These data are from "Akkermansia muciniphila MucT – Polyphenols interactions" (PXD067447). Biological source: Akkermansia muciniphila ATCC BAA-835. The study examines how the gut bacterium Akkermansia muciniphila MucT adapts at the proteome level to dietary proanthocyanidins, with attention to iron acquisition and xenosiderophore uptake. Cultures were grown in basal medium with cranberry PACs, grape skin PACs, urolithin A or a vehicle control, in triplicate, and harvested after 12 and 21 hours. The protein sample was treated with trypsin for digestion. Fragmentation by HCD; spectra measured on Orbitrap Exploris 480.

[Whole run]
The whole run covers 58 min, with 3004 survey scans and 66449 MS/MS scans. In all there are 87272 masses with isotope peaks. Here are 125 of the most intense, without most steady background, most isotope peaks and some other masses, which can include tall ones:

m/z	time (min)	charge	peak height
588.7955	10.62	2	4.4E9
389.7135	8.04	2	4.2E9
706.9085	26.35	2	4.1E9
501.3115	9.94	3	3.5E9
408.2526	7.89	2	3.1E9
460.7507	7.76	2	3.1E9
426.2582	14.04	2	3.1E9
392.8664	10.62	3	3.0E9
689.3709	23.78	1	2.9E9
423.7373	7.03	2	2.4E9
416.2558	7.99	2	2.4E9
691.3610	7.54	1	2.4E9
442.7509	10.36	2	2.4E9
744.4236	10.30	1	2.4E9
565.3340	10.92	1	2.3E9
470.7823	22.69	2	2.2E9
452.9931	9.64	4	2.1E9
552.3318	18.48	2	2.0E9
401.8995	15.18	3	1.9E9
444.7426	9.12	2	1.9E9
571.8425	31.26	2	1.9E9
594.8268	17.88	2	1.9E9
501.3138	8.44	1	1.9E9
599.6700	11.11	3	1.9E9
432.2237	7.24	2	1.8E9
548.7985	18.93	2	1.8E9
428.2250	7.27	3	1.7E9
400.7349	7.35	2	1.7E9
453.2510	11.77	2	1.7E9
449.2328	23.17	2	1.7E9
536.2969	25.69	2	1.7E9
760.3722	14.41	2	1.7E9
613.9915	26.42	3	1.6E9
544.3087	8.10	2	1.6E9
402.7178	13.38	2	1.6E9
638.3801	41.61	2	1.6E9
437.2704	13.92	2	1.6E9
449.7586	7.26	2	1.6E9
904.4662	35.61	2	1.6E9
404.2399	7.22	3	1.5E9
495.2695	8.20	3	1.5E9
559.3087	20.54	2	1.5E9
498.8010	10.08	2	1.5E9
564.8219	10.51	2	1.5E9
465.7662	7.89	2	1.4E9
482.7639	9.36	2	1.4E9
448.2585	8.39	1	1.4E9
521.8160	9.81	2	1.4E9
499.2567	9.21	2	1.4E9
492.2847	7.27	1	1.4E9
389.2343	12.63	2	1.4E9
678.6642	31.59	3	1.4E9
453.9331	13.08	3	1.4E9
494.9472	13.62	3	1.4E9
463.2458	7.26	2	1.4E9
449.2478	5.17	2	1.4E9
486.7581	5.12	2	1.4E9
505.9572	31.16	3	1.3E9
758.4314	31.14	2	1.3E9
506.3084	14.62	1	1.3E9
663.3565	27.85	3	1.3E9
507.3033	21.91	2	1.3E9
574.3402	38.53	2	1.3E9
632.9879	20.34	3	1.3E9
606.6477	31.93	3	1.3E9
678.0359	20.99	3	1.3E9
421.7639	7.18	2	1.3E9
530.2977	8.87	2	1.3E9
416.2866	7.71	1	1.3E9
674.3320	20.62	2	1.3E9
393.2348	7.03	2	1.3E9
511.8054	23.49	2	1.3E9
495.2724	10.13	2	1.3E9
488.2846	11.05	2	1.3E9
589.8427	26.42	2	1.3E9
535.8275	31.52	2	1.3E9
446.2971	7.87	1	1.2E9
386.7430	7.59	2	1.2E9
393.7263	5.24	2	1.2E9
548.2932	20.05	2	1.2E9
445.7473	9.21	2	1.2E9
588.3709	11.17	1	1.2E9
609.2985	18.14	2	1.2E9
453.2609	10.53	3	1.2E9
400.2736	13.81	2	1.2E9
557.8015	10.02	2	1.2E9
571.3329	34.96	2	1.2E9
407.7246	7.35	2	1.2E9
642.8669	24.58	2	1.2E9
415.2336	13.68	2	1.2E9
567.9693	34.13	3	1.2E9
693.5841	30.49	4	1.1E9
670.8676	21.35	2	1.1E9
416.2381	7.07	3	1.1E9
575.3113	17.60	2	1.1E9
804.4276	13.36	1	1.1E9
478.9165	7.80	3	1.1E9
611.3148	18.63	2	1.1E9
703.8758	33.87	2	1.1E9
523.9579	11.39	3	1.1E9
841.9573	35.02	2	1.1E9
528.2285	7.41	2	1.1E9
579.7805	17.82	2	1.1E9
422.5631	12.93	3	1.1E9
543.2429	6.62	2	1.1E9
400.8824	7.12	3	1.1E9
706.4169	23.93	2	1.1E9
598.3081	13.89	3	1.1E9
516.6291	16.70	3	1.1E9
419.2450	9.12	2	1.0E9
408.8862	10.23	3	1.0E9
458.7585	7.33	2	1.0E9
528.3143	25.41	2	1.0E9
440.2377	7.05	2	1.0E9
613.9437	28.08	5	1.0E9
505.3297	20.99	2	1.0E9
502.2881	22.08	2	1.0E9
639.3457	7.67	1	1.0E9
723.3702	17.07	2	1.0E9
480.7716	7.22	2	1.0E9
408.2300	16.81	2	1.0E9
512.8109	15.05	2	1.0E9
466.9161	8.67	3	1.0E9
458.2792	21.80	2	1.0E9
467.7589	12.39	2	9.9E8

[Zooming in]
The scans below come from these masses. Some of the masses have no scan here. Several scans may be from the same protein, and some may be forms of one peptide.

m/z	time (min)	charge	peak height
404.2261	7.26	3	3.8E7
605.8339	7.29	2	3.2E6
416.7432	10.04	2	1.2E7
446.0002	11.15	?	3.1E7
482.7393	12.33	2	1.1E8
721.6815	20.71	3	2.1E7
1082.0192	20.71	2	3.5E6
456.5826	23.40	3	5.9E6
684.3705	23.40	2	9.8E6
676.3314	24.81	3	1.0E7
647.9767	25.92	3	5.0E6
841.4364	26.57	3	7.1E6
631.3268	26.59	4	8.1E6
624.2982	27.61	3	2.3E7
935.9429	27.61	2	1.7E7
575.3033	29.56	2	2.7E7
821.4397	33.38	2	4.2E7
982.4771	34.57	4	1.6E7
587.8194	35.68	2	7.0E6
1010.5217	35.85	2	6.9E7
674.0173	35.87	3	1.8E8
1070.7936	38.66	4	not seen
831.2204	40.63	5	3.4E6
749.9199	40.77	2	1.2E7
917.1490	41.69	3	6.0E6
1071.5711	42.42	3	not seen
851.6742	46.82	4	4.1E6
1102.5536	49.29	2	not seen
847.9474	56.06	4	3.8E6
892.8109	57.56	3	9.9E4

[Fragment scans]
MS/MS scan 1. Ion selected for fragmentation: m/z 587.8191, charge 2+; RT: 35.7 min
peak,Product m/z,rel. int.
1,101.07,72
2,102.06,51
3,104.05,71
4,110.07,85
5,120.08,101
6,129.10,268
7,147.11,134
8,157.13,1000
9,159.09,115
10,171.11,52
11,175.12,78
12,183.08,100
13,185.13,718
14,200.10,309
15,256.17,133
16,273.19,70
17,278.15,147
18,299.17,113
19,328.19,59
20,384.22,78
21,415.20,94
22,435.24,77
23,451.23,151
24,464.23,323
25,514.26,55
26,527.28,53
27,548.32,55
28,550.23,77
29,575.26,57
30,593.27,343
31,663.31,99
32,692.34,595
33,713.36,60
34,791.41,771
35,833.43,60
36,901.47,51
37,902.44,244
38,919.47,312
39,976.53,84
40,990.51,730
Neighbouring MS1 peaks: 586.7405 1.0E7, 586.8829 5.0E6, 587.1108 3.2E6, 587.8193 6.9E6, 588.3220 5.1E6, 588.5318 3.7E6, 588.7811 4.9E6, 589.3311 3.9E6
Proposed sequence: ALAQVVEWMK
Estimated probability: 99%
Protein: dITP/XTP pyrophosphatase (Amuc_0959, B2UQQ6)
Fragment assignments:
| m/z | ion |
|---|---|
| 101.07 | immonium Q |
| 102.06 | immonium E |
| 104.05 | immonium M |
| 129.10 | y1-H2O |
| 147.11 | y1 |
| 157.13 | a2 |
| 159.09 | immonium W |
| 185.13 | b2 |
| 200.10 | internal-AQ |
| 256.17 | b3 |
| 278.15 | y2 |
| 299.17 | internal-AQV |
| 328.19 | internal-VVE |
| 384.22 | b4 |
| 415.20 | internal-VEW |
| 451.23 | y7-H2O++ |
| 464.23 | y3 |
| 575.26 | y4-H2O |
| 593.27 | y4 |
| 692.34 | y5 |
| 791.41 | y6 |
| 902.44 | y7-NH3 |
| 919.47 | y7 |
| 990.51 | y8 |

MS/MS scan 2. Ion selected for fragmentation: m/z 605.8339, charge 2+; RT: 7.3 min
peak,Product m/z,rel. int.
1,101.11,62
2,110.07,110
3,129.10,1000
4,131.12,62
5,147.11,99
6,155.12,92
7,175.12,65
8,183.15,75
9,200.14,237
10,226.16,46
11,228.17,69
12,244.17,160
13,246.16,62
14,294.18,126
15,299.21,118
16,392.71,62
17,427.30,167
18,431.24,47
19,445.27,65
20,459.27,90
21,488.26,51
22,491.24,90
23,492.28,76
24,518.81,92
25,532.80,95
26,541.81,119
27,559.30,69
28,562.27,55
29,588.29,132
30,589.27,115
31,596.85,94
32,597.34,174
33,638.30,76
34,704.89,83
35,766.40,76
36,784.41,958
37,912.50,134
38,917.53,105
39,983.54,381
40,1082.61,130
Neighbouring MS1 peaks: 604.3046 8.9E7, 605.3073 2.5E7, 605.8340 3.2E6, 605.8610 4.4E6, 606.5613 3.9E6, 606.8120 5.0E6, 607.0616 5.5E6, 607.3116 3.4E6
Proposed sequence: AGVKPGDRPSAR
Estimated probability: 90%
Protein: dITP/XTP pyrophosphatase (Amuc_0959, B2UQQ6)
Fragment assignments:
| m/z | ion |
|---|---|
| 101.11 | immonium K |
| 175.12 | y1 |
| 200.14 | a3 |
| 246.16 | y2 |
| 492.28 | y9++ |
| 532.80 | y10-H2O++ |
| 541.81 | y10++ |
| 983.54 | y9 |
| 1082.61 | y10 |

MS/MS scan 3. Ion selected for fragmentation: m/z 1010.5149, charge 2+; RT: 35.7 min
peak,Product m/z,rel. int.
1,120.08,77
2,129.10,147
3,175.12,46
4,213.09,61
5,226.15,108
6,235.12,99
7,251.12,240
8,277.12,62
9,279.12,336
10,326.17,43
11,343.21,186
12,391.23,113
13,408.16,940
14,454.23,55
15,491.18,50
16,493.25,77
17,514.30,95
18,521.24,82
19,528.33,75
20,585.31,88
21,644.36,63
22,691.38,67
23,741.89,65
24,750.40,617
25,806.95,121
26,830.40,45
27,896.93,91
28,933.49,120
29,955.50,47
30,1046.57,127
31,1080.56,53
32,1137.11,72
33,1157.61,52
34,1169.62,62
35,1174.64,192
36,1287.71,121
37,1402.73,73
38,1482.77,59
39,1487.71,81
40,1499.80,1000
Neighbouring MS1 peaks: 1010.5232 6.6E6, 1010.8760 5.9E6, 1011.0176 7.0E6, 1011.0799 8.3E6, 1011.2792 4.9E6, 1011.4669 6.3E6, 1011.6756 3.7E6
Proposed sequence: MFEIPDIQLNQYGKPAR
Estimated probability: 90%
Protein: ATP-grasp domain-containing protein (Amuc_0730, B2UQ32)
Fragment assignments:
| m/z | ion |
|---|---|
| 120.08 | immonium F |
| 175.12 | y1 |
| 213.09 | internal-PD |
| 226.15 | internal-KP |
| 251.12 | a2 |
| 277.12 | internal-FE |
| 279.12 | b2 |
| 326.17 | internal-IPD |
| 343.21 | y3 |
| 408.16 | b3 |
| 454.23 | internal-PDIQ |
| 493.25 | a4 |
| 521.24 | b4 |
| 528.33 | y5 |
| 644.36 | y11++ |
| 741.89 | y13-NH3++ |
| 750.40 | y13++ |
| 806.95 | y14++ |
| 933.49 | y8 |
| 1046.57 | y9 |
| 1157.61 | y10-NH3 |
| 1174.64 | y10 |
| 1287.71 | y11 |
| 1482.77 | y13-NH3 |
| 1499.80 | y13 |

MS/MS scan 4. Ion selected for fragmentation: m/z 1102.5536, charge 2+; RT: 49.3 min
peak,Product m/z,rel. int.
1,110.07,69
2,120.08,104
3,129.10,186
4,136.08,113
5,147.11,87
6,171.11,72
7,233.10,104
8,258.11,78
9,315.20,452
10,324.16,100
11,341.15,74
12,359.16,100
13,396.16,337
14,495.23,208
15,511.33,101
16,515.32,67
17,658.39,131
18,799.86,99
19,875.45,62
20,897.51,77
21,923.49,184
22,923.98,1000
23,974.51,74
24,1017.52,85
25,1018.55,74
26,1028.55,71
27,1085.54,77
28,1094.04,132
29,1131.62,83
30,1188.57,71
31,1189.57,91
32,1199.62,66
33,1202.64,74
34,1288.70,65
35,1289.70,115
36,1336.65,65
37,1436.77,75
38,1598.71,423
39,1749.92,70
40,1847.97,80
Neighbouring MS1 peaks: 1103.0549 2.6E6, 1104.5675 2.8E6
Proposed sequence: QETPPESFSALMLDFPVPAK
Estimated probability: 90%
Protein: DNA 3'-5' helicase (Amuc_0683, B2UPY5)
Fragment assignments:
| m/z | ion |
|---|---|
| 120.08 | immonium F |
| 129.10 | y1-H2O |
| 147.11 | y1 |
| 258.11 | b2 |
| 315.20 | y3 |
| 324.16 | internal-PPE |
| 341.15 | b3-H2O |
| 359.16 | b3 |
| 511.33 | y5 |
| 658.39 | y6 |
| 1094.04 | parent-NH3++ |
| 1288.70 | y12 |

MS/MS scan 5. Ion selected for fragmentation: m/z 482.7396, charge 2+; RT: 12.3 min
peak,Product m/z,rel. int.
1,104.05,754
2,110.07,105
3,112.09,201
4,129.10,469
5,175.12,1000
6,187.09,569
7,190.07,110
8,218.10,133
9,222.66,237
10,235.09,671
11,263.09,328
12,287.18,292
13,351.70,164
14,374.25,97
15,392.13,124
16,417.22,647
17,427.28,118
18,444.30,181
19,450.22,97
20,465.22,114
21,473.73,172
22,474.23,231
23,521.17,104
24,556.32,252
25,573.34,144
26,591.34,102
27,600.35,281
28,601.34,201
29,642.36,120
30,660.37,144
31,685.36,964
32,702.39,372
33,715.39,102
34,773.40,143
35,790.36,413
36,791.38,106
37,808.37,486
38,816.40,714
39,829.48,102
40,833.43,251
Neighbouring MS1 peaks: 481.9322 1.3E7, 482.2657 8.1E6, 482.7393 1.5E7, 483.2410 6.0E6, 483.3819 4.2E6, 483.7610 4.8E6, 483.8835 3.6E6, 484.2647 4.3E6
Proposed sequence: MMEELRR
Estimated probability: 99%
Protein: dITP/XTP pyrophosphatase (Amuc_0959, B2UQQ6)
Fragment assignments:
| m/z | ion |
|---|---|
| 104.05 | immonium M |
| 112.09 | immonium R-NH3 |
| 175.12 | y1 |
| 235.09 | a2 |
| 263.09 | b2 |
| 287.18 | y4++ |
| 351.70 | y5++ |
| 392.13 | b3 |
| 417.22 | y6++ |
| 427.28 | y3-NH3 |
| 444.30 | y3 |
| 473.73 | parent-H2O++ |
| 474.23 | parent-NH3++ |
| 521.17 | b4 |
| 556.32 | y4-NH3 |
| 573.34 | y4 |
| 685.36 | y5-NH3 |
| 702.39 | y5 |
| 790.36 | b6 |
| 816.40 | y6-NH3 |
| 833.43 | y6 |

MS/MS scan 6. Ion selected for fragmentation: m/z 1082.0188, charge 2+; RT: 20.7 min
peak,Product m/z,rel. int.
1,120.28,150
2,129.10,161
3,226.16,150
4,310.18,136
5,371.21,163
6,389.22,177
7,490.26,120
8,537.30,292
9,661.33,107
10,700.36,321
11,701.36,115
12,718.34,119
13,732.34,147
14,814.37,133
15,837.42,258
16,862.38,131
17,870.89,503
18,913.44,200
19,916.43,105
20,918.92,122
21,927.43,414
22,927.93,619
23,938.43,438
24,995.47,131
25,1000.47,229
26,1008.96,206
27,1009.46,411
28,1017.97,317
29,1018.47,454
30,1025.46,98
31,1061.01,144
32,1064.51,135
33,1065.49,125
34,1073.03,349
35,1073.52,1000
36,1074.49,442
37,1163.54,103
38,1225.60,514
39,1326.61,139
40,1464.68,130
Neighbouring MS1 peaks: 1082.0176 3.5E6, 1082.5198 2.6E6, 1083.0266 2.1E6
Proposed sequence: KPYTGNGGYPQYHYNIYK
Estimated probability: 99%
Protein: ATP-grasp domain-containing protein (Amuc_0730, B2UQ32)
Fragment assignments:
| m/z | ion |
|---|---|
| 129.10 | y1-H2O |
| 226.16 | b2 |
| 310.18 | y2 |
| 371.21 | b3-H2O |
| 389.22 | b3 |
| 490.26 | b4 |
| 537.30 | y4 |
| 661.33 | b6 |
| 700.36 | y5 |
| 718.34 | b7 |
| 732.34 | b13++ |
| 837.42 | y6 |
| 862.38 | b15-NH3++ |
| 870.89 | b15++ |
| 918.92 | b16-NH3++ |
| 927.43 | b16++ |
| 927.93 | b16++ isotope |
| 938.43 | b9 |
| 1000.47 | y7 |
| 1008.96 | b17++ |
| 1009.46 | y17-NH3++ |
| 1017.97 | y17++ |
| 1018.47 | b10-NH3 |
| 1073.03 | parent-H2O++ |
| 1073.52 | parent-NH3++ |
| 1163.54 | b11 |
| 1225.60 | y9 |
| 1326.61 | b12 |

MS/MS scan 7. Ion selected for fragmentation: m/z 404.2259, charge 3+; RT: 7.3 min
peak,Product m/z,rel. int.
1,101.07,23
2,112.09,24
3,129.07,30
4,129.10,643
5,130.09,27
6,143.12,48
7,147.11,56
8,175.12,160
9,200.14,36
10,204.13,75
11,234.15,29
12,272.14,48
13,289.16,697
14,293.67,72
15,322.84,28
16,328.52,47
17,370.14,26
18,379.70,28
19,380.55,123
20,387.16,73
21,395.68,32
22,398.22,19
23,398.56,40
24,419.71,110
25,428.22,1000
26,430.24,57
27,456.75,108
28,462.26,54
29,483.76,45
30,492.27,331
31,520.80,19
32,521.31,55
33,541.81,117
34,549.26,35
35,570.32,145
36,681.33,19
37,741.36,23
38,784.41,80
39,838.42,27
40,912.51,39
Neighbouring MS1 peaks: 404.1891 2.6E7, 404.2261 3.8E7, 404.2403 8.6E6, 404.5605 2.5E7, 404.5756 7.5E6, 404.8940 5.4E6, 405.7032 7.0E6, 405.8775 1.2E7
The same neutral mass as scan 2, in a different charge state and at about the same time. Shared peaks include that scan's y1, y9++ and y10++.
Proposed sequence: AGVKPGDRPSAR
Estimated probability: 99%
Protein: dITP/XTP pyrophosphatase (Amuc_0959, B2UQQ6)
Fragment assignments:
| m/z | ion |
|---|---|
| 101.07 | a2 |
| 112.09 | immonium R-NH3 |
| 129.07 | b2 |
| 175.12 | y1 |
| 200.14 | a3 |
| 272.14 | internal-DR |
| 293.67 | y5++ |
| 328.52 | y9+++ |
| 379.70 | y7++ |
| 380.55 | y11+++ |
| 419.71 | y8-NH3++ |
| 428.22 | y8++ |
| 430.24 | y4 |
| 483.76 | y9-NH3++ |
| 492.27 | y9++ |
| 541.81 | y10++ |
| 570.32 | y11++ |
| 741.36 | y7-NH3 |
| 838.42 | y8-NH3 |

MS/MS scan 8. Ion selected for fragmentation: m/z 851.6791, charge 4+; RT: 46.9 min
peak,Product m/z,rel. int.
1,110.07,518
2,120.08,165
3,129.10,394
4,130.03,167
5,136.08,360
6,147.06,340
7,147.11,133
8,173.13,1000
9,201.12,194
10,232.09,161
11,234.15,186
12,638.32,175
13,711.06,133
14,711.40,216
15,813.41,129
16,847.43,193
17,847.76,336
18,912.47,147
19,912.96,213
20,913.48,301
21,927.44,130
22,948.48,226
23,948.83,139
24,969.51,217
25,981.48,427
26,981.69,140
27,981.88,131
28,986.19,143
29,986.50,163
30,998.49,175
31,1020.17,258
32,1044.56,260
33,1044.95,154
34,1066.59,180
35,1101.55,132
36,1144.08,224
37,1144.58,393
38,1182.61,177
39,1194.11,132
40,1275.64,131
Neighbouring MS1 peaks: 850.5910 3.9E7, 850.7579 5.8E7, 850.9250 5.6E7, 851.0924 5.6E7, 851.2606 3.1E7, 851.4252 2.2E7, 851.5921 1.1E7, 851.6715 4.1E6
Proposed sequence: SGSICLAAAEHGYSQADLLKYIIAYSMDRQK as its M+1 isotope
Estimated probability: 60%
Protein: ATP-grasp domain-containing protein (Amuc_0730, B2UQ32), if the peptide is right
Fragment assignments:
| m/z | ion |
|---|---|
| 110.07 | immonium H |
| 129.10 | y1-H2O |
| 136.08 | immonium Y |
| 147.11 | y1 |
| 232.09 | b3 |
| 927.44 | y7 |
| 998.49 | y8 |
| 1020.17 | y27+++ |
| 1144.58 | y19-H2O++ |
| 1194.11 | b23-H2O++ |

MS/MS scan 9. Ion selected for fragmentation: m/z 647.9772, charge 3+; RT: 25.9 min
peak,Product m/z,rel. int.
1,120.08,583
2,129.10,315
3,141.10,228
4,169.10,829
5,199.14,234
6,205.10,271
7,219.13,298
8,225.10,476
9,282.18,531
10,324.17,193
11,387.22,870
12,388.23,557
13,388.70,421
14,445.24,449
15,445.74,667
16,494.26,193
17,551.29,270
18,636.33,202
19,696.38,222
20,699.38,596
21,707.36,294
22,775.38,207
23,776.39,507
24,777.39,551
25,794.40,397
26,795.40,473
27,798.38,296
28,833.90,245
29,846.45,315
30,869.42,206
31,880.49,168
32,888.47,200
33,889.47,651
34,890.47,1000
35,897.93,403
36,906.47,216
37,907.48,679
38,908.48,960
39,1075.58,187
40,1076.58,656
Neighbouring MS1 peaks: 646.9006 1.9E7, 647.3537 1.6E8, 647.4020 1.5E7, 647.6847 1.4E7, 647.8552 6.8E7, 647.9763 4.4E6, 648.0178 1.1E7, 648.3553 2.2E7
Proposed sequence: FGAASGGIREDSIC(pam)SSWK
Estimated probability: 35%
Protein: ATP-grasp domain-containing protein (Amuc_0730, B2UQ32), if the peptide is right
Fragment assignments:
| m/z | ion |
|---|---|
| 120.08 | immonium F |
| 129.10 | y1-H2O |
| 205.10 | b2 |
| 388.70 | y6-H2O++ |
| 798.38 | y14++ |
| 833.90 | y15++ |
| 869.42 | y16++ |
| 897.93 | y17++ |

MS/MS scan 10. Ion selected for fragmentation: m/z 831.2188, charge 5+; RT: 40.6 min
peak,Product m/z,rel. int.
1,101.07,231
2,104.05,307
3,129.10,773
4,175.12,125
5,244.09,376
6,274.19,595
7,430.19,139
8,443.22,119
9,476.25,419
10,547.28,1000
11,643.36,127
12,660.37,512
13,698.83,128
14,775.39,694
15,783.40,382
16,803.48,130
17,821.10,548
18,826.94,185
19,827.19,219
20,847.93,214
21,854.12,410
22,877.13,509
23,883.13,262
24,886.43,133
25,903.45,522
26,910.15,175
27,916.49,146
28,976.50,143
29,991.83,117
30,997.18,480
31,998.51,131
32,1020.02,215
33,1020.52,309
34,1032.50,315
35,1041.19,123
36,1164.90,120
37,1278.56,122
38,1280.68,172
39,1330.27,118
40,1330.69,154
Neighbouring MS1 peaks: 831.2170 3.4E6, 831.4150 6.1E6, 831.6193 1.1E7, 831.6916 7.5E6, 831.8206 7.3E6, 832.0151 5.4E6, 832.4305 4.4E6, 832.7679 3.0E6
Proposed sequence: SDKPGSIITEDLKLHDHLGYQLVSVQDMEQDIASDVR
Estimated probability: 90%
Protein: ATP-grasp domain-containing protein (Amuc_0730, B2UQ32)
Fragment assignments:
| m/z | ion |
|---|---|
| 101.07 | immonium Q |
| 104.05 | immonium M |
| 175.12 | y1 |
| 244.09 | internal-QD |
| 274.19 | y2 |
| 430.19 | internal-SVQD |
| 443.22 | y8-H2O++ |
| 476.25 | y4 |
| 547.28 | y5 |
| 660.37 | y6 |
| 775.39 | y7 |
| 783.40 | b21+++ |
| 821.10 | b22+++ |
| 854.12 | b23+++ |
| 883.13 | b24+++ |
| 886.43 | y8-NH3 |
| 903.45 | y8 |
| 997.18 | b27+++ |
| 1020.52 | b19-NH3++ |
| 1032.50 | y9 |
| 1164.90 | b31+++ |
| 1278.56 | y11 |
| 1280.68 | b23++ |

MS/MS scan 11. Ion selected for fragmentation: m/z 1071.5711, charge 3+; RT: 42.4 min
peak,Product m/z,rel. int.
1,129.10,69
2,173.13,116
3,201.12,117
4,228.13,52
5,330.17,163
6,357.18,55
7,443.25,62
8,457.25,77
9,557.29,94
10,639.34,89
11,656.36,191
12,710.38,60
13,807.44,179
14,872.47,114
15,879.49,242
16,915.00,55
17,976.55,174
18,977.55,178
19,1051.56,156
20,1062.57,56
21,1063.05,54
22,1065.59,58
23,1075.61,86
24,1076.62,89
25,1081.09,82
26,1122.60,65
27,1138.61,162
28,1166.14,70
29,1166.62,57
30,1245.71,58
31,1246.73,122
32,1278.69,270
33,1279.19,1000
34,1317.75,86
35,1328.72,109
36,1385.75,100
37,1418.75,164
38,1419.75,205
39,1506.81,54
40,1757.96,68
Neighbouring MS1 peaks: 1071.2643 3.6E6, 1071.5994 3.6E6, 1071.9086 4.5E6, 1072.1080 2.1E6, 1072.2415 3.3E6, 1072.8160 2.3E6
Proposed sequence: SLELNVPEGIGLSGEKGIPAQ(deam)APFPGPYFVK
Estimated probability: 60%
Protein: ATP-grasp domain-containing protein (Amuc_0730, B2UQ32), if the peptide is right
Fragment assignments:
| m/z | ion |
|---|---|
| 129.10 | y1-H2O |
| 173.13 | a2 |
| 201.12 | b2 |
| 228.13 | internal-LN |
| 330.17 | b3 |
| 357.18 | internal-ELN |
| 443.25 | b4 |
| 557.29 | b5 |
| 639.34 | b6-NH3 |
| 656.36 | b6 |
| 710.38 | y6 |
| 807.44 | y7 |
| 1051.56 | y9 |
| 1081.09 | y21++ |
| 1122.60 | y10 |
| 1166.14 | y23++ |
| 1279.19 | y25++ |
| 1328.72 | y26++ |
| 1385.75 | y27++ |
| 1419.75 | y13 |
| 1506.81 | y29++ |

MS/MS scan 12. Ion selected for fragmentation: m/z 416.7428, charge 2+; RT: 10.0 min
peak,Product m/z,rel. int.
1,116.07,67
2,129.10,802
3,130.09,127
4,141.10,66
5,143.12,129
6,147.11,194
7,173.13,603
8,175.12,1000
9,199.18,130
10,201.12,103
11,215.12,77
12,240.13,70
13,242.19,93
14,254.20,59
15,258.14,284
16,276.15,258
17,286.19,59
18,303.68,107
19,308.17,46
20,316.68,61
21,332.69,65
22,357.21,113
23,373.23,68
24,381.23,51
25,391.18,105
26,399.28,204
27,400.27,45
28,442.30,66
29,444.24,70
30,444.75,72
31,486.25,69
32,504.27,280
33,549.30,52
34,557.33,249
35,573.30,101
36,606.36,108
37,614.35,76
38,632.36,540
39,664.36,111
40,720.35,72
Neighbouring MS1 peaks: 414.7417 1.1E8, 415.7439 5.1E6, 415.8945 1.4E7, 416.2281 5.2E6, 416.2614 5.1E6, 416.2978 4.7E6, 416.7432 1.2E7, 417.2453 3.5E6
Proposed sequence: SLKLDEK
Estimated probability: 99%
Protein: DNA 3'-5' helicase (Amuc_0683, B2UPY5)
Fragment assignments:
| m/z | ion |
|---|---|
| 129.10 | y1-H2O |
| 130.09 | y1-NH3 |
| 147.11 | y1 |
| 173.13 | a2 |
| 201.12 | b2 |
| 242.19 | internal-LK |
| 258.14 | y2-H2O |
| 276.15 | y2 |
| 308.17 | y5-NH3++ |
| 316.68 | y5++ |
| 357.21 | internal-KLD |
| 373.23 | y6++ |
| 391.18 | y3 |
| 442.30 | b4 |
| 486.25 | y4-H2O |
| 504.27 | y4 |
| 557.33 | b5 |
| 614.35 | y5-H2O |
| 632.36 | y5 |

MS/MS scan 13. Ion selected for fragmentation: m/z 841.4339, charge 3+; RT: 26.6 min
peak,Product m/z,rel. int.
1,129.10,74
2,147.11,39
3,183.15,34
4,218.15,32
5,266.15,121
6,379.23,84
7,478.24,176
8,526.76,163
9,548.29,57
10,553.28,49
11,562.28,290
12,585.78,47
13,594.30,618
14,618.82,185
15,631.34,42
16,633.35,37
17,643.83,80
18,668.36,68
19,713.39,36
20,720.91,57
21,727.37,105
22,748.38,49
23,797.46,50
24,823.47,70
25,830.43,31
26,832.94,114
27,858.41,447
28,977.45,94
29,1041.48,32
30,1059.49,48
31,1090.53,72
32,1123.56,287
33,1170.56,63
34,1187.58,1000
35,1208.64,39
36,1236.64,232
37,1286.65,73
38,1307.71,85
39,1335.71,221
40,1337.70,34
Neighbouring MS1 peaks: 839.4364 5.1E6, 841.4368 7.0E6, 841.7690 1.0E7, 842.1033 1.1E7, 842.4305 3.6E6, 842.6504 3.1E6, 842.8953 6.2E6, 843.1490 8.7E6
Proposed sequence: SVRPTGEMPPALVPLNDDRMQAK
Estimated probability: 99%
Protein: DNA 3'-5' helicase (Amuc_0683, B2UPY5)
Fragment assignments:
| m/z | ion |
|---|---|
| 129.10 | y1-H2O |
| 147.11 | y1 |
| 218.15 | y2 |
| 266.15 | internal-PPA |
| 379.23 | internal-PPAL |
| 478.24 | b9++ |
| 526.76 | b10++ |
| 553.28 | b11-H2O++ |
| 562.28 | b11++ |
| 585.78 | y10-NH3++ |
| 594.30 | y10++ |
| 618.82 | b12++ |
| 633.35 | y5 |
| 643.83 | y11++ |
| 668.36 | b13++ |
| 727.37 | b7 |
| 748.38 | y6 |
| 832.94 | y15++ |
| 858.41 | b8 |
| 977.45 | y8 |
| 1090.53 | y9 |
| 1123.56 | b11 |
| 1170.56 | y10-NH3 |
| 1187.58 | y10 |
| 1208.64 | a12 |
| 1236.64 | b12 |
| 1286.65 | y11 |
| 1307.71 | a13 |
| 1335.71 | b13 |

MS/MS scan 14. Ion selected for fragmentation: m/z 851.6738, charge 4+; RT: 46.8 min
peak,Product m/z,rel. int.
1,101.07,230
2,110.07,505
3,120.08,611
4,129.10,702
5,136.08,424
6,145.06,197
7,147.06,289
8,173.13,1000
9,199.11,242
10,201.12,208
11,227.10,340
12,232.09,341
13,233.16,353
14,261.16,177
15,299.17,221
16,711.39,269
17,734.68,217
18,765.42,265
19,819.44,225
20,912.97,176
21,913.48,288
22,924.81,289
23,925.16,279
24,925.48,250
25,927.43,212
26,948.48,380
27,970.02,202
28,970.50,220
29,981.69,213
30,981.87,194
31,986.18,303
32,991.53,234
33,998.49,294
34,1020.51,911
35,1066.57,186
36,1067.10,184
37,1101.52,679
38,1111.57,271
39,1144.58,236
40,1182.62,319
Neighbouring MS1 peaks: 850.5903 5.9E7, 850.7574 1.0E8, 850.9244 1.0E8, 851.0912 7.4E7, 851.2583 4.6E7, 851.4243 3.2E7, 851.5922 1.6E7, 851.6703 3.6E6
Proposed sequence: SGSICLAAAEHGYSQ(deam)ADLLKYIIAYSMDRQK
Estimated probability: 55%
Other possibilities: SGSICLAAAEHGYSQADLLKYIIAYSMDRQK as its M+1 isotope, 20%
Protein: ATP-grasp domain-containing protein (Amuc_0730, B2UQ32), if the peptide is right
Fragment assignments (first sequence):
| m/z | ion |
|---|---|
| 101.07 | immonium Q |
| 110.07 | immonium H |
| 129.10 | y1-H2O |
| 136.08 | immonium Y |
| 145.06 | b2 |
| 232.09 | b3 |
| 924.81 | y24+++ |
| 927.43 | y7 |
| 948.48 | y25+++ |
| 986.18 | y26+++ |
| 998.49 | y8 |
| 1020.51 | y27+++ |
| 1111.57 | y9 |
| 1182.62 | y20++ |

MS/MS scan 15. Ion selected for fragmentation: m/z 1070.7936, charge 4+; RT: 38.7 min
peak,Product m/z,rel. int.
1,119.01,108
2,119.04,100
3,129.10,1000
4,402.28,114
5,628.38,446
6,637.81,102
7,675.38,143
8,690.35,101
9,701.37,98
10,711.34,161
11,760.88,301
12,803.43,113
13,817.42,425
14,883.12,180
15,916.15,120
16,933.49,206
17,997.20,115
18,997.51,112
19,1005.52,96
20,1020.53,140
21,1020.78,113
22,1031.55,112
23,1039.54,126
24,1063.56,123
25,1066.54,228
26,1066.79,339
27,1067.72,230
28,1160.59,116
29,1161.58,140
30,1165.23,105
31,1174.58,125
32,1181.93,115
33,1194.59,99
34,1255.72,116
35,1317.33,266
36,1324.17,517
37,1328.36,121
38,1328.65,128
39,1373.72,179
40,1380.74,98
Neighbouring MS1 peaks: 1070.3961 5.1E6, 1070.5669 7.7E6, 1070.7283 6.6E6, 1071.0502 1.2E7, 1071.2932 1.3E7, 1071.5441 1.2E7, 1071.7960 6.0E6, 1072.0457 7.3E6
Compared with scan 10, this peptide measures about 128.09 Da heavier. Recurring here: that scan's b24+++. Moved by the same mass: scan 10's y2 to 402.28 (y3 here), y5 to 675.38 (y6 here), y8 to 1031.55 (y9 here), y9 to 1160.59 (y10 here).
Proposed sequence: SDKPGSIITEDLKLHDHLGYQLVSVQDMEQDIASDVRK
Estimated probability: 60%
Protein: ATP-grasp domain-containing protein (Amuc_0730, B2UQ32), if the peptide is right
Fragment assignments:
| m/z | ion |
|---|---|
| 129.10 | y1-H2O |
| 402.28 | y3 |
| 637.81 | y11-NH3++ |
| 675.38 | y6 |
| 883.12 | b24+++ |
| 916.15 | b25+++ |
| 1020.53 | b19-NH3++ |
| 1031.55 | y9 |
| 1066.54 | parent-NH3++++ |
| 1066.79 | parent-NH3++++ isotope |
| 1160.59 | y10 |
| 1161.58 | y30+++ |
| 1174.58 | b21++ |
| 1317.33 | y35+++ |
| 1324.17 | b24++ |
| 1373.72 | b25++ |

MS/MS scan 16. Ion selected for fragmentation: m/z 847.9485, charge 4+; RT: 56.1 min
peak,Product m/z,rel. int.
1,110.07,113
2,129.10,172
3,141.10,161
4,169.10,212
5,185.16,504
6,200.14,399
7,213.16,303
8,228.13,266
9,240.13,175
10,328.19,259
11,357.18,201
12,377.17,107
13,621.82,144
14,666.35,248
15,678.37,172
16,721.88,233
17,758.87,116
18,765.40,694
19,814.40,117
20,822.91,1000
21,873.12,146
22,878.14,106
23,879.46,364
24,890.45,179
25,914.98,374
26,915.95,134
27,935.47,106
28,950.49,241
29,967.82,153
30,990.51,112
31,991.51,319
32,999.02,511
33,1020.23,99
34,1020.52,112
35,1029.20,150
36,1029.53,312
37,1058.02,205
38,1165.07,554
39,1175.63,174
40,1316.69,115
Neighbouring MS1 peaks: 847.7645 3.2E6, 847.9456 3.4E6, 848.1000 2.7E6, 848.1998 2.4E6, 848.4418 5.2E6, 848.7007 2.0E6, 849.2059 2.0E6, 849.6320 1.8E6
Proposed sequence: unknown

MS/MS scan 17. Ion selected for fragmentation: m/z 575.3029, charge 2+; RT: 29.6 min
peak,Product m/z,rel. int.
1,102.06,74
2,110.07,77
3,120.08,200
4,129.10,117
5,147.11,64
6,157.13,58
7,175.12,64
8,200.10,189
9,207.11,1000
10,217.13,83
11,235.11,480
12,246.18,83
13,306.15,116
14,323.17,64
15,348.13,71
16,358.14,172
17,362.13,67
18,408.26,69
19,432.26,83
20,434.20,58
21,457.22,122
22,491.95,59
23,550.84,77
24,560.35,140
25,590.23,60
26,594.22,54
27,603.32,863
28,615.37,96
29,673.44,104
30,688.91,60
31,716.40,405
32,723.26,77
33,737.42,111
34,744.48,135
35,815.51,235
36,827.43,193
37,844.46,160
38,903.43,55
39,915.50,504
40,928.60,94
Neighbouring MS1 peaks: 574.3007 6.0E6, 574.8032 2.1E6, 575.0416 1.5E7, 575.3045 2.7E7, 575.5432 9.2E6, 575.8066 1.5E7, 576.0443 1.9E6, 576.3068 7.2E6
Proposed sequence: SFAQLPMEVK
Estimated probability: 99%
Protein: dITP/XTP pyrophosphatase (Amuc_0959, B2UQQ6)
Fragment assignments:
| m/z | ion |
|---|---|
| 102.06 | immonium E |
| 120.08 | immonium F |
| 129.10 | y1-H2O |
| 147.11 | y1 |
| 200.10 | internal-AQ |
| 207.11 | a2 |
| 235.11 | b2 |
| 246.18 | y2 |
| 306.15 | b3 |
| 358.14 | internal-PME |
| 434.20 | b4 |
| 457.22 | internal-PMEV |
| 603.32 | y5 |
| 716.40 | y6 |
| 827.43 | y7-NH3 |
| 844.46 | y7 |
| 915.50 | y8 |

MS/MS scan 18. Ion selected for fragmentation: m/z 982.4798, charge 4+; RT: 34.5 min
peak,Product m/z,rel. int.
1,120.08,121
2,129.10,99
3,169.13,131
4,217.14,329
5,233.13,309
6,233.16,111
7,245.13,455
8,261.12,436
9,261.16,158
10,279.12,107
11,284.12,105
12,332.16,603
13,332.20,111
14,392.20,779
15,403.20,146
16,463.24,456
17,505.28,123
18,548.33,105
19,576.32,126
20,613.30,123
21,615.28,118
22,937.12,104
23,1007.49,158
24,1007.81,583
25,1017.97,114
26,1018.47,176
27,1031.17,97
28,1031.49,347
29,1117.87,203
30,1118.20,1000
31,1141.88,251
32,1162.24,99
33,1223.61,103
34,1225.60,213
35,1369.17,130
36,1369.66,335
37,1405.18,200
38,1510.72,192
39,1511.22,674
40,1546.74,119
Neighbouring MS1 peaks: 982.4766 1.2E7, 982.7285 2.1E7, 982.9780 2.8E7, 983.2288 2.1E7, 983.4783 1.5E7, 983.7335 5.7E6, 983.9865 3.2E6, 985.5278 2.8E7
Proposed sequence: IMFLAPYAPDAPDFSKKPYTGNGGYPQYHYNIYK
Estimated probability: 90%
Protein: ATP-grasp domain-containing protein (Amuc_0730, B2UQ32)
Fragment assignments:
| m/z | ion |
|---|---|
| 120.08 | immonium F |
| 129.10 | y1-H2O |
| 217.14 | a2 |
| 245.13 | b2 |
| 284.12 | internal-APD |
| 332.16 | internal-APY |
| 332.20 | internal-FLA |
| 392.20 | b3 |
| 403.20 | internal-APYA |
| 463.24 | internal-MFLA |
| 505.28 | b4 |
| 548.33 | a5 |
| 576.32 | b5 |
| 613.30 | y9++ |
| 615.28 | internal-PYAPDA |
| 1007.49 | y26+++ |
| 1017.97 | y17++ |
| 1018.47 | y17++ isotope |
| 1031.17 | y27+++ |
| 1031.49 | y27+++ isotope |
| 1117.87 | y29+++ |
| 1225.60 | y9 |
| 1369.17 | y23++ |
| 1369.66 | y23++ isotope |
| 1510.72 | y26++ |

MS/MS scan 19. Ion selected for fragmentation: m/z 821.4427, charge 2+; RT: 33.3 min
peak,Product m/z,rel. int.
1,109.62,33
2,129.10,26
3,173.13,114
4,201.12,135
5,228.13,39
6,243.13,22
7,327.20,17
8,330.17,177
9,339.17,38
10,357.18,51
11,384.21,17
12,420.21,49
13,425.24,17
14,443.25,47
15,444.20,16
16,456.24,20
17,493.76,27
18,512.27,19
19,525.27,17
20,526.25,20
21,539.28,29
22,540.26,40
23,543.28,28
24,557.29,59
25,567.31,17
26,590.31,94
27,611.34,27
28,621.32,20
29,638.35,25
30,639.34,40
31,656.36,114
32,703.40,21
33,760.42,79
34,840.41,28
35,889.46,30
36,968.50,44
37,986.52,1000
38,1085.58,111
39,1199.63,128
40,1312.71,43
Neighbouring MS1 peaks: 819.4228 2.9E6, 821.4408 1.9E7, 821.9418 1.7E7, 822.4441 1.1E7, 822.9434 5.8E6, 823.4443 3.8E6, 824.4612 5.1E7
Proposed sequence: SLELNVPEGIGLSGEK
Estimated probability: 99%
Protein: ATP-grasp domain-containing protein (Amuc_0730, B2UQ32)
Fragment assignments:
| m/z | ion |
|---|---|
| 129.10 | y1-H2O |
| 173.13 | a2 |
| 201.12 | b2 |
| 228.13 | internal-LN |
| 243.13 | internal-LE |
| 327.20 | internal-LNV |
| 330.17 | b3 |
| 339.17 | internal-ELN-H2O |
| 357.18 | internal-ELN |
| 420.21 | y4 |
| 425.24 | b4-H2O |
| 443.25 | b4 |
| 456.24 | internal-ELNV |
| 493.76 | y10++ |
| 539.28 | b5-H2O |
| 540.26 | b5-NH3 |
| 557.29 | b5 |
| 567.31 | internal-PEGIGL |
| 590.31 | y6 |
| 638.35 | b6-H2O |
| 639.34 | b6-NH3 |
| 656.36 | b6 |
| 703.40 | y7 |
| 760.42 | y8 |
| 889.46 | y9 |
| 968.50 | y10-H2O |
| 986.52 | y10 |
| 1085.58 | y11 |
| 1199.63 | y12 |
| 1312.71 | y13 |

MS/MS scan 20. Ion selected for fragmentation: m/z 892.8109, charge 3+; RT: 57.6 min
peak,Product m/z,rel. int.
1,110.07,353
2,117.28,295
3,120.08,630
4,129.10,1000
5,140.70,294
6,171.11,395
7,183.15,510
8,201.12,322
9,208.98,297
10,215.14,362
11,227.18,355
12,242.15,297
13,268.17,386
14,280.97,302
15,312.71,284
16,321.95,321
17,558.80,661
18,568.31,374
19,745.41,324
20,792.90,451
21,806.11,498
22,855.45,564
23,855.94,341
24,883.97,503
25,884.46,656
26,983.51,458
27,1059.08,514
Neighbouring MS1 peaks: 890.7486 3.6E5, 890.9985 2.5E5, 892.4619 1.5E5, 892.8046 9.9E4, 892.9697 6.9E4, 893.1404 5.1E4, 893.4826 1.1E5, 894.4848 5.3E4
Proposed sequence: unknown

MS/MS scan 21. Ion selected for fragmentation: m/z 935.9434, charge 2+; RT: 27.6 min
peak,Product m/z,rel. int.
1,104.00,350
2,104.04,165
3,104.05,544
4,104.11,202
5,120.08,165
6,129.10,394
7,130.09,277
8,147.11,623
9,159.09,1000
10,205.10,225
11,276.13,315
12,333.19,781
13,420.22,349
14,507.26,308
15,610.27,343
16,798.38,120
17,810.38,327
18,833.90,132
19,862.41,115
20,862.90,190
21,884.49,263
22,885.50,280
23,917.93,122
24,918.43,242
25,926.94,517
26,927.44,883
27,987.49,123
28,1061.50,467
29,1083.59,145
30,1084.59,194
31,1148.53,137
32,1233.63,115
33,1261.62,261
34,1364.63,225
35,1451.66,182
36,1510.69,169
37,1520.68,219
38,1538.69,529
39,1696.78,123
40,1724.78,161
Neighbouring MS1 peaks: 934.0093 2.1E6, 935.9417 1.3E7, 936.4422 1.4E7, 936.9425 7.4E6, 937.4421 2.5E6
Proposed sequence: FGAASGGIREDSICSSWK
Estimated probability: 99%
Protein: ATP-grasp domain-containing protein (Amuc_0730, B2UQ32)
Fragment assignments:
| m/z | ion |
|---|---|
| 120.08 | immonium F |
| 129.10 | y1-H2O |
| 130.09 | y1-NH3 |
| 147.11 | y1 |
| 159.09 | immonium W |
| 205.10 | b2 |
| 276.13 | b3 |
| 333.19 | y2 |
| 420.22 | y3 |
| 507.26 | y4 |
| 610.27 | y5 |
| 798.38 | y15++ |
| 810.38 | y7 |
| 833.90 | y16++ |
| 862.41 | y17++ |
| 926.94 | parent-H2O++ |
| 927.44 | parent-H2O++ isotope |
| 1061.50 | b11 |
| 1148.53 | b12 |
| 1233.63 | a13 |
| 1261.62 | b13 |
| 1364.63 | b14 |
| 1451.66 | b15 |
| 1510.69 | a16 |
| 1520.68 | b16-H2O |
| 1538.69 | b16 |
| 1696.78 | a17 |
| 1724.78 | b17 |

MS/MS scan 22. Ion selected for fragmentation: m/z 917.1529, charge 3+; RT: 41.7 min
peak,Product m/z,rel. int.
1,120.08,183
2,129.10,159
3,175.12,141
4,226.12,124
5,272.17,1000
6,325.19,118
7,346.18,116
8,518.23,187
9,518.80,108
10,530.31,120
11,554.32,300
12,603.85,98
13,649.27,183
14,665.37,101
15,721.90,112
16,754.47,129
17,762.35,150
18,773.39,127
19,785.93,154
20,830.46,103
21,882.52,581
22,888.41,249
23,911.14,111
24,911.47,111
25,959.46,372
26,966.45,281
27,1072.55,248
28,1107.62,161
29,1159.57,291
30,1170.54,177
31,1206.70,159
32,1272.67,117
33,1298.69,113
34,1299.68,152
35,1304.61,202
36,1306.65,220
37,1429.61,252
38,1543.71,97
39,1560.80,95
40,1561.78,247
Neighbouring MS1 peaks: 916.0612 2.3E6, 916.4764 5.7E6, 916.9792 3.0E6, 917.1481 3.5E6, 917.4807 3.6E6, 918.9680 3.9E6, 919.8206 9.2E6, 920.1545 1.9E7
Proposed sequence: STRFPKPEVLSSLFSLADNEGANIR as its M+1 isotope
Estimated probability: 90%
Protein: DNA 3'-5' helicase (Amuc_0683, B2UPY5)
Fragment assignments:
| m/z | ion |
|---|---|
| 120.08 | immonium F |
| 175.12 | y1 |
| 530.31 | y5 |
| 665.37 | b12++ |
| 721.90 | b13++ |
| 773.39 | y7 |
| 830.46 | b15-NH3++ |
| 888.41 | y8 |
| 911.14 | parent-NH3+++ |
| 959.46 | y9 |
| 1072.55 | y10 |
| 1159.57 | y11 |
| 1306.65 | y12 |

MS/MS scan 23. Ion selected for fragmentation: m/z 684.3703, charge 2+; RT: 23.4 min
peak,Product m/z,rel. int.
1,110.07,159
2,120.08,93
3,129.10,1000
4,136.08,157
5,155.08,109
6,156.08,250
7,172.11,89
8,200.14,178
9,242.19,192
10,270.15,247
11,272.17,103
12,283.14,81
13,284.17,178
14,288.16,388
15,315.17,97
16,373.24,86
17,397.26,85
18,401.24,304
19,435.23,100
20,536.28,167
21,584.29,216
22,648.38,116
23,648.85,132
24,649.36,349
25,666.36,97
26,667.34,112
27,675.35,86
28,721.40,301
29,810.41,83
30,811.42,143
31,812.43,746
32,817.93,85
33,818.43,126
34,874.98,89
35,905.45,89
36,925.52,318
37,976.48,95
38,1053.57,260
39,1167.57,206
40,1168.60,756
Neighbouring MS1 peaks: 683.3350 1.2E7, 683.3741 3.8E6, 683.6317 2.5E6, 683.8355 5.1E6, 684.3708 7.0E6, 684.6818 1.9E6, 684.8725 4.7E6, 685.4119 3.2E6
Proposed sequence: AKDQLYLTYPR
Estimated probability: 99%
Protein: DNA 3'-5' helicase (Amuc_0683, B2UPY5)
Fragment assignments:
| m/z | ion |
|---|---|
| 136.08 | immonium Y |
| 200.14 | b2 |
| 270.15 | b5-NH3++ |
| 272.17 | y2 |
| 315.17 | b3 |
| 435.23 | y3 |
| 536.28 | y4 |
| 648.85 | y10++ |
| 649.36 | y5 |
| 812.43 | y6 |
| 925.52 | y7 |
| 1053.57 | y8 |
| 1168.60 | y9 |

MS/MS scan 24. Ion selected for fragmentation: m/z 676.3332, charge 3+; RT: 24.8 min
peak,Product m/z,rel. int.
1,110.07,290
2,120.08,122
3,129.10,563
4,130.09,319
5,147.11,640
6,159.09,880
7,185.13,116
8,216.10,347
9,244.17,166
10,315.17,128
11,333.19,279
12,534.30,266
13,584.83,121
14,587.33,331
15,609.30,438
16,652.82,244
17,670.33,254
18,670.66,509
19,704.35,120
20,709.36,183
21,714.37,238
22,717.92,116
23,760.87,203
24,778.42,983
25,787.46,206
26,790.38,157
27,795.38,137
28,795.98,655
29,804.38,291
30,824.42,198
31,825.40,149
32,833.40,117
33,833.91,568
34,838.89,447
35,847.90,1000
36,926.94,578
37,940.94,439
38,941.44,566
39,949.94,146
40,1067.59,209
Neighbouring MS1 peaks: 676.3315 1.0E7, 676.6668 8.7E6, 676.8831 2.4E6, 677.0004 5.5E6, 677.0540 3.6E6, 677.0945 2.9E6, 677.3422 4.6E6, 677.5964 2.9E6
Proposed sequence: RFGAASGGIREDSICSSWK
Estimated probability: 99%
Protein: ATP-grasp domain-containing protein (Amuc_0730, B2UQ32)
Fragment assignments:
| m/z | ion |
|---|---|
| 120.08 | immonium F |
| 129.10 | y1-H2O |
| 130.09 | y1-NH3 |
| 147.11 | y1 |
| 159.09 | immonium W |
| 216.10 | internal-ASG |
| 315.17 | internal-SGGI |
| 333.19 | y2 |
| 609.30 | b12++ |
| 652.82 | b13++ |
| 670.33 | parent-H2O+++ |
| 670.66 | parent-NH3+++ |
| 704.35 | b8 |
| 709.36 | b14++ |
| 760.87 | b15++ |
| 795.38 | b16-H2O++ |
| 804.38 | b16++ |
| 838.89 | b17-H2O++ |
| 847.90 | b17++ |
| 926.94 | y18-H2O++ |
| 940.94 | b18++ |
| 941.44 | b18++ isotope |

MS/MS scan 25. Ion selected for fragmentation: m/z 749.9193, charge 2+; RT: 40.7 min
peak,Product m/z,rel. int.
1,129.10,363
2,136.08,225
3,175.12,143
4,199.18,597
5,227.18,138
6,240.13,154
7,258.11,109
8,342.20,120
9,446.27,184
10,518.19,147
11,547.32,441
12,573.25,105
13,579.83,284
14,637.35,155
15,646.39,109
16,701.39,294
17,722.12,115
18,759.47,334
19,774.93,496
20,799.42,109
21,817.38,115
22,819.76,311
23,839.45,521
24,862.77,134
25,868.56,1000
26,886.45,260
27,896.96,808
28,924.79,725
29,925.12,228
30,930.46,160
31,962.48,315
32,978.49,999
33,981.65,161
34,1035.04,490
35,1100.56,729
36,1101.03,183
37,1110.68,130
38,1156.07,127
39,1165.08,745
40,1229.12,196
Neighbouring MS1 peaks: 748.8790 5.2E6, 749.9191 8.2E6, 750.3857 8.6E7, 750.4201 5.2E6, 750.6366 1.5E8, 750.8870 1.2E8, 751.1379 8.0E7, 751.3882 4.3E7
Proposed sequence: MEQELPLLVVATR
Estimated probability: 90%
Protein: dITP/XTP pyrophosphatase (Amuc_0959, B2UQQ6)
Fragment assignments:
| m/z | ion |
|---|---|
| 175.12 | y1 |
| 446.27 | y4 |
| 518.19 | b4 |
| 868.56 | y8 |
| 981.65 | y9 |
| 1110.68 | y10 |

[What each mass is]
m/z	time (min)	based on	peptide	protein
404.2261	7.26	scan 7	AGVKPGDRPSAR	dITP/XTP pyrophosphatase (B2UQQ6)
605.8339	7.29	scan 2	AGVKPGDRPSAR	dITP/XTP pyrophosphatase (B2UQQ6)
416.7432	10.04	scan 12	SLKLDEK	DNA 3'-5' helicase (B2UPY5)
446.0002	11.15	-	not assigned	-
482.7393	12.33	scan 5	MMEELRR	dITP/XTP pyrophosphatase (B2UQQ6)
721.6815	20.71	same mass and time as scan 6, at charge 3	KPYTGNGGYPQYHYNIYK	ATP-grasp domain-containing protein (B2UQ32)
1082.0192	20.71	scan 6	KPYTGNGGYPQYHYNIYK	ATP-grasp domain-containing protein (B2UQ32)
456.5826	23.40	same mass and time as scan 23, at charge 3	AKDQLYLTYPR	DNA 3'-5' helicase (B2UPY5)
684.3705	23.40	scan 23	AKDQLYLTYPR	DNA 3'-5' helicase (B2UPY5)
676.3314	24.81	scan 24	RFGAASGGIREDSICSSWK	ATP-grasp domain-containing protein (B2UQ32)
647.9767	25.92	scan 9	FGAASGGIREDSIC(pam)SSWK (only a guess)	ATP-grasp domain-containing protein (B2UQ32), if the peptide is right
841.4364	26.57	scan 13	SVRPTGEMPPALVPLNDDRMQAK	DNA 3'-5' helicase (B2UPY5)
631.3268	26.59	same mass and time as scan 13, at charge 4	SVRPTGEMPPALVPLNDDRMQAK	DNA 3'-5' helicase (B2UPY5)
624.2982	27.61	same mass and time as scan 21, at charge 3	FGAASGGIREDSICSSWK	ATP-grasp domain-containing protein (B2UQ32)
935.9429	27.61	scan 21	FGAASGGIREDSICSSWK	ATP-grasp domain-containing protein (B2UQ32)
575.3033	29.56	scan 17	SFAQLPMEVK	dITP/XTP pyrophosphatase (B2UQQ6)
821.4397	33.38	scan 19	SLELNVPEGIGLSGEK	ATP-grasp domain-containing protein (B2UQ32)
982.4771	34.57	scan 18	IMFLAPYAPDAPDFSKKPYTGNGGYPQYHYNIYK	ATP-grasp domain-containing protein (B2UQ32)
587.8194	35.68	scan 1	ALAQVVEWMK	dITP/XTP pyrophosphatase (B2UQQ6)
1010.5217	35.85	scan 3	MFEIPDIQLNQYGKPAR	ATP-grasp domain-containing protein (B2UQ32)
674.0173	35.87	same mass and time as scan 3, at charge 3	MFEIPDIQLNQYGKPAR	ATP-grasp domain-containing protein (B2UQ32)
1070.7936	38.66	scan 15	SDKPGSIITEDLKLHDHLGYQLVSVQDMEQDIASDVRK (uncertain)	ATP-grasp domain-containing protein (B2UQ32), if the peptide is right
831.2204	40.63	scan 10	SDKPGSIITEDLKLHDHLGYQLVSVQDMEQDIASDVR	ATP-grasp domain-containing protein (B2UQ32)
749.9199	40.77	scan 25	MEQELPLLVVATR	dITP/XTP pyrophosphatase (B2UQQ6)
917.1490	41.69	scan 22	STRFPKPEVLSSLFSLADNEGANIR as its M+1 isotope	DNA 3'-5' helicase (B2UPY5)
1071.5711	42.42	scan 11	SLELNVPEGIGLSGEKGIPAQ(deam)APFPGPYFVK (uncertain)	ATP-grasp domain-containing protein (B2UQ32), if the peptide is right
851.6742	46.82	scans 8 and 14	SGSICLAAAEHGYSQADLLKYIIAYSMDRQK as its M+1 isotope (uncertain)	ATP-grasp domain-containing protein (B2UQ32), if the peptide is right
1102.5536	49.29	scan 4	QETPPESFSALMLDFPVPAK	DNA 3'-5' helicase (B2UPY5)
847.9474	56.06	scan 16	not assigned	-
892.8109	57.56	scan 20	not assigned	-

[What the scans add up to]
- Scans 1, 2, 5, 7, 17 and 25: 5 peptides of dITP/XTP pyrophosphatase (Amuc_0959, B2UQQ6). These scans cover residues 11-23, 116-134, 183-192 and 201-210 of its 214 residues.
- Scans 3, 6, 10, 18, 19, 21 and 24: 7 peptides of ATP-grasp domain-containing protein (Amuc_0730, B2UQ32). These scans cover residues 1-51, 129-144, 161-179 and 226-262 of its 341 residues. Scans 8, 9, 11, 14 and 15 may belong here too.
- Scans 4, 12, 13, 22 and 23: 5 peptides of DNA 3'-5' helicase (Amuc_0683, B2UPY5). These scans cover residues 144-175, 332-354, 460-479 and 627-637 of its 669 residues.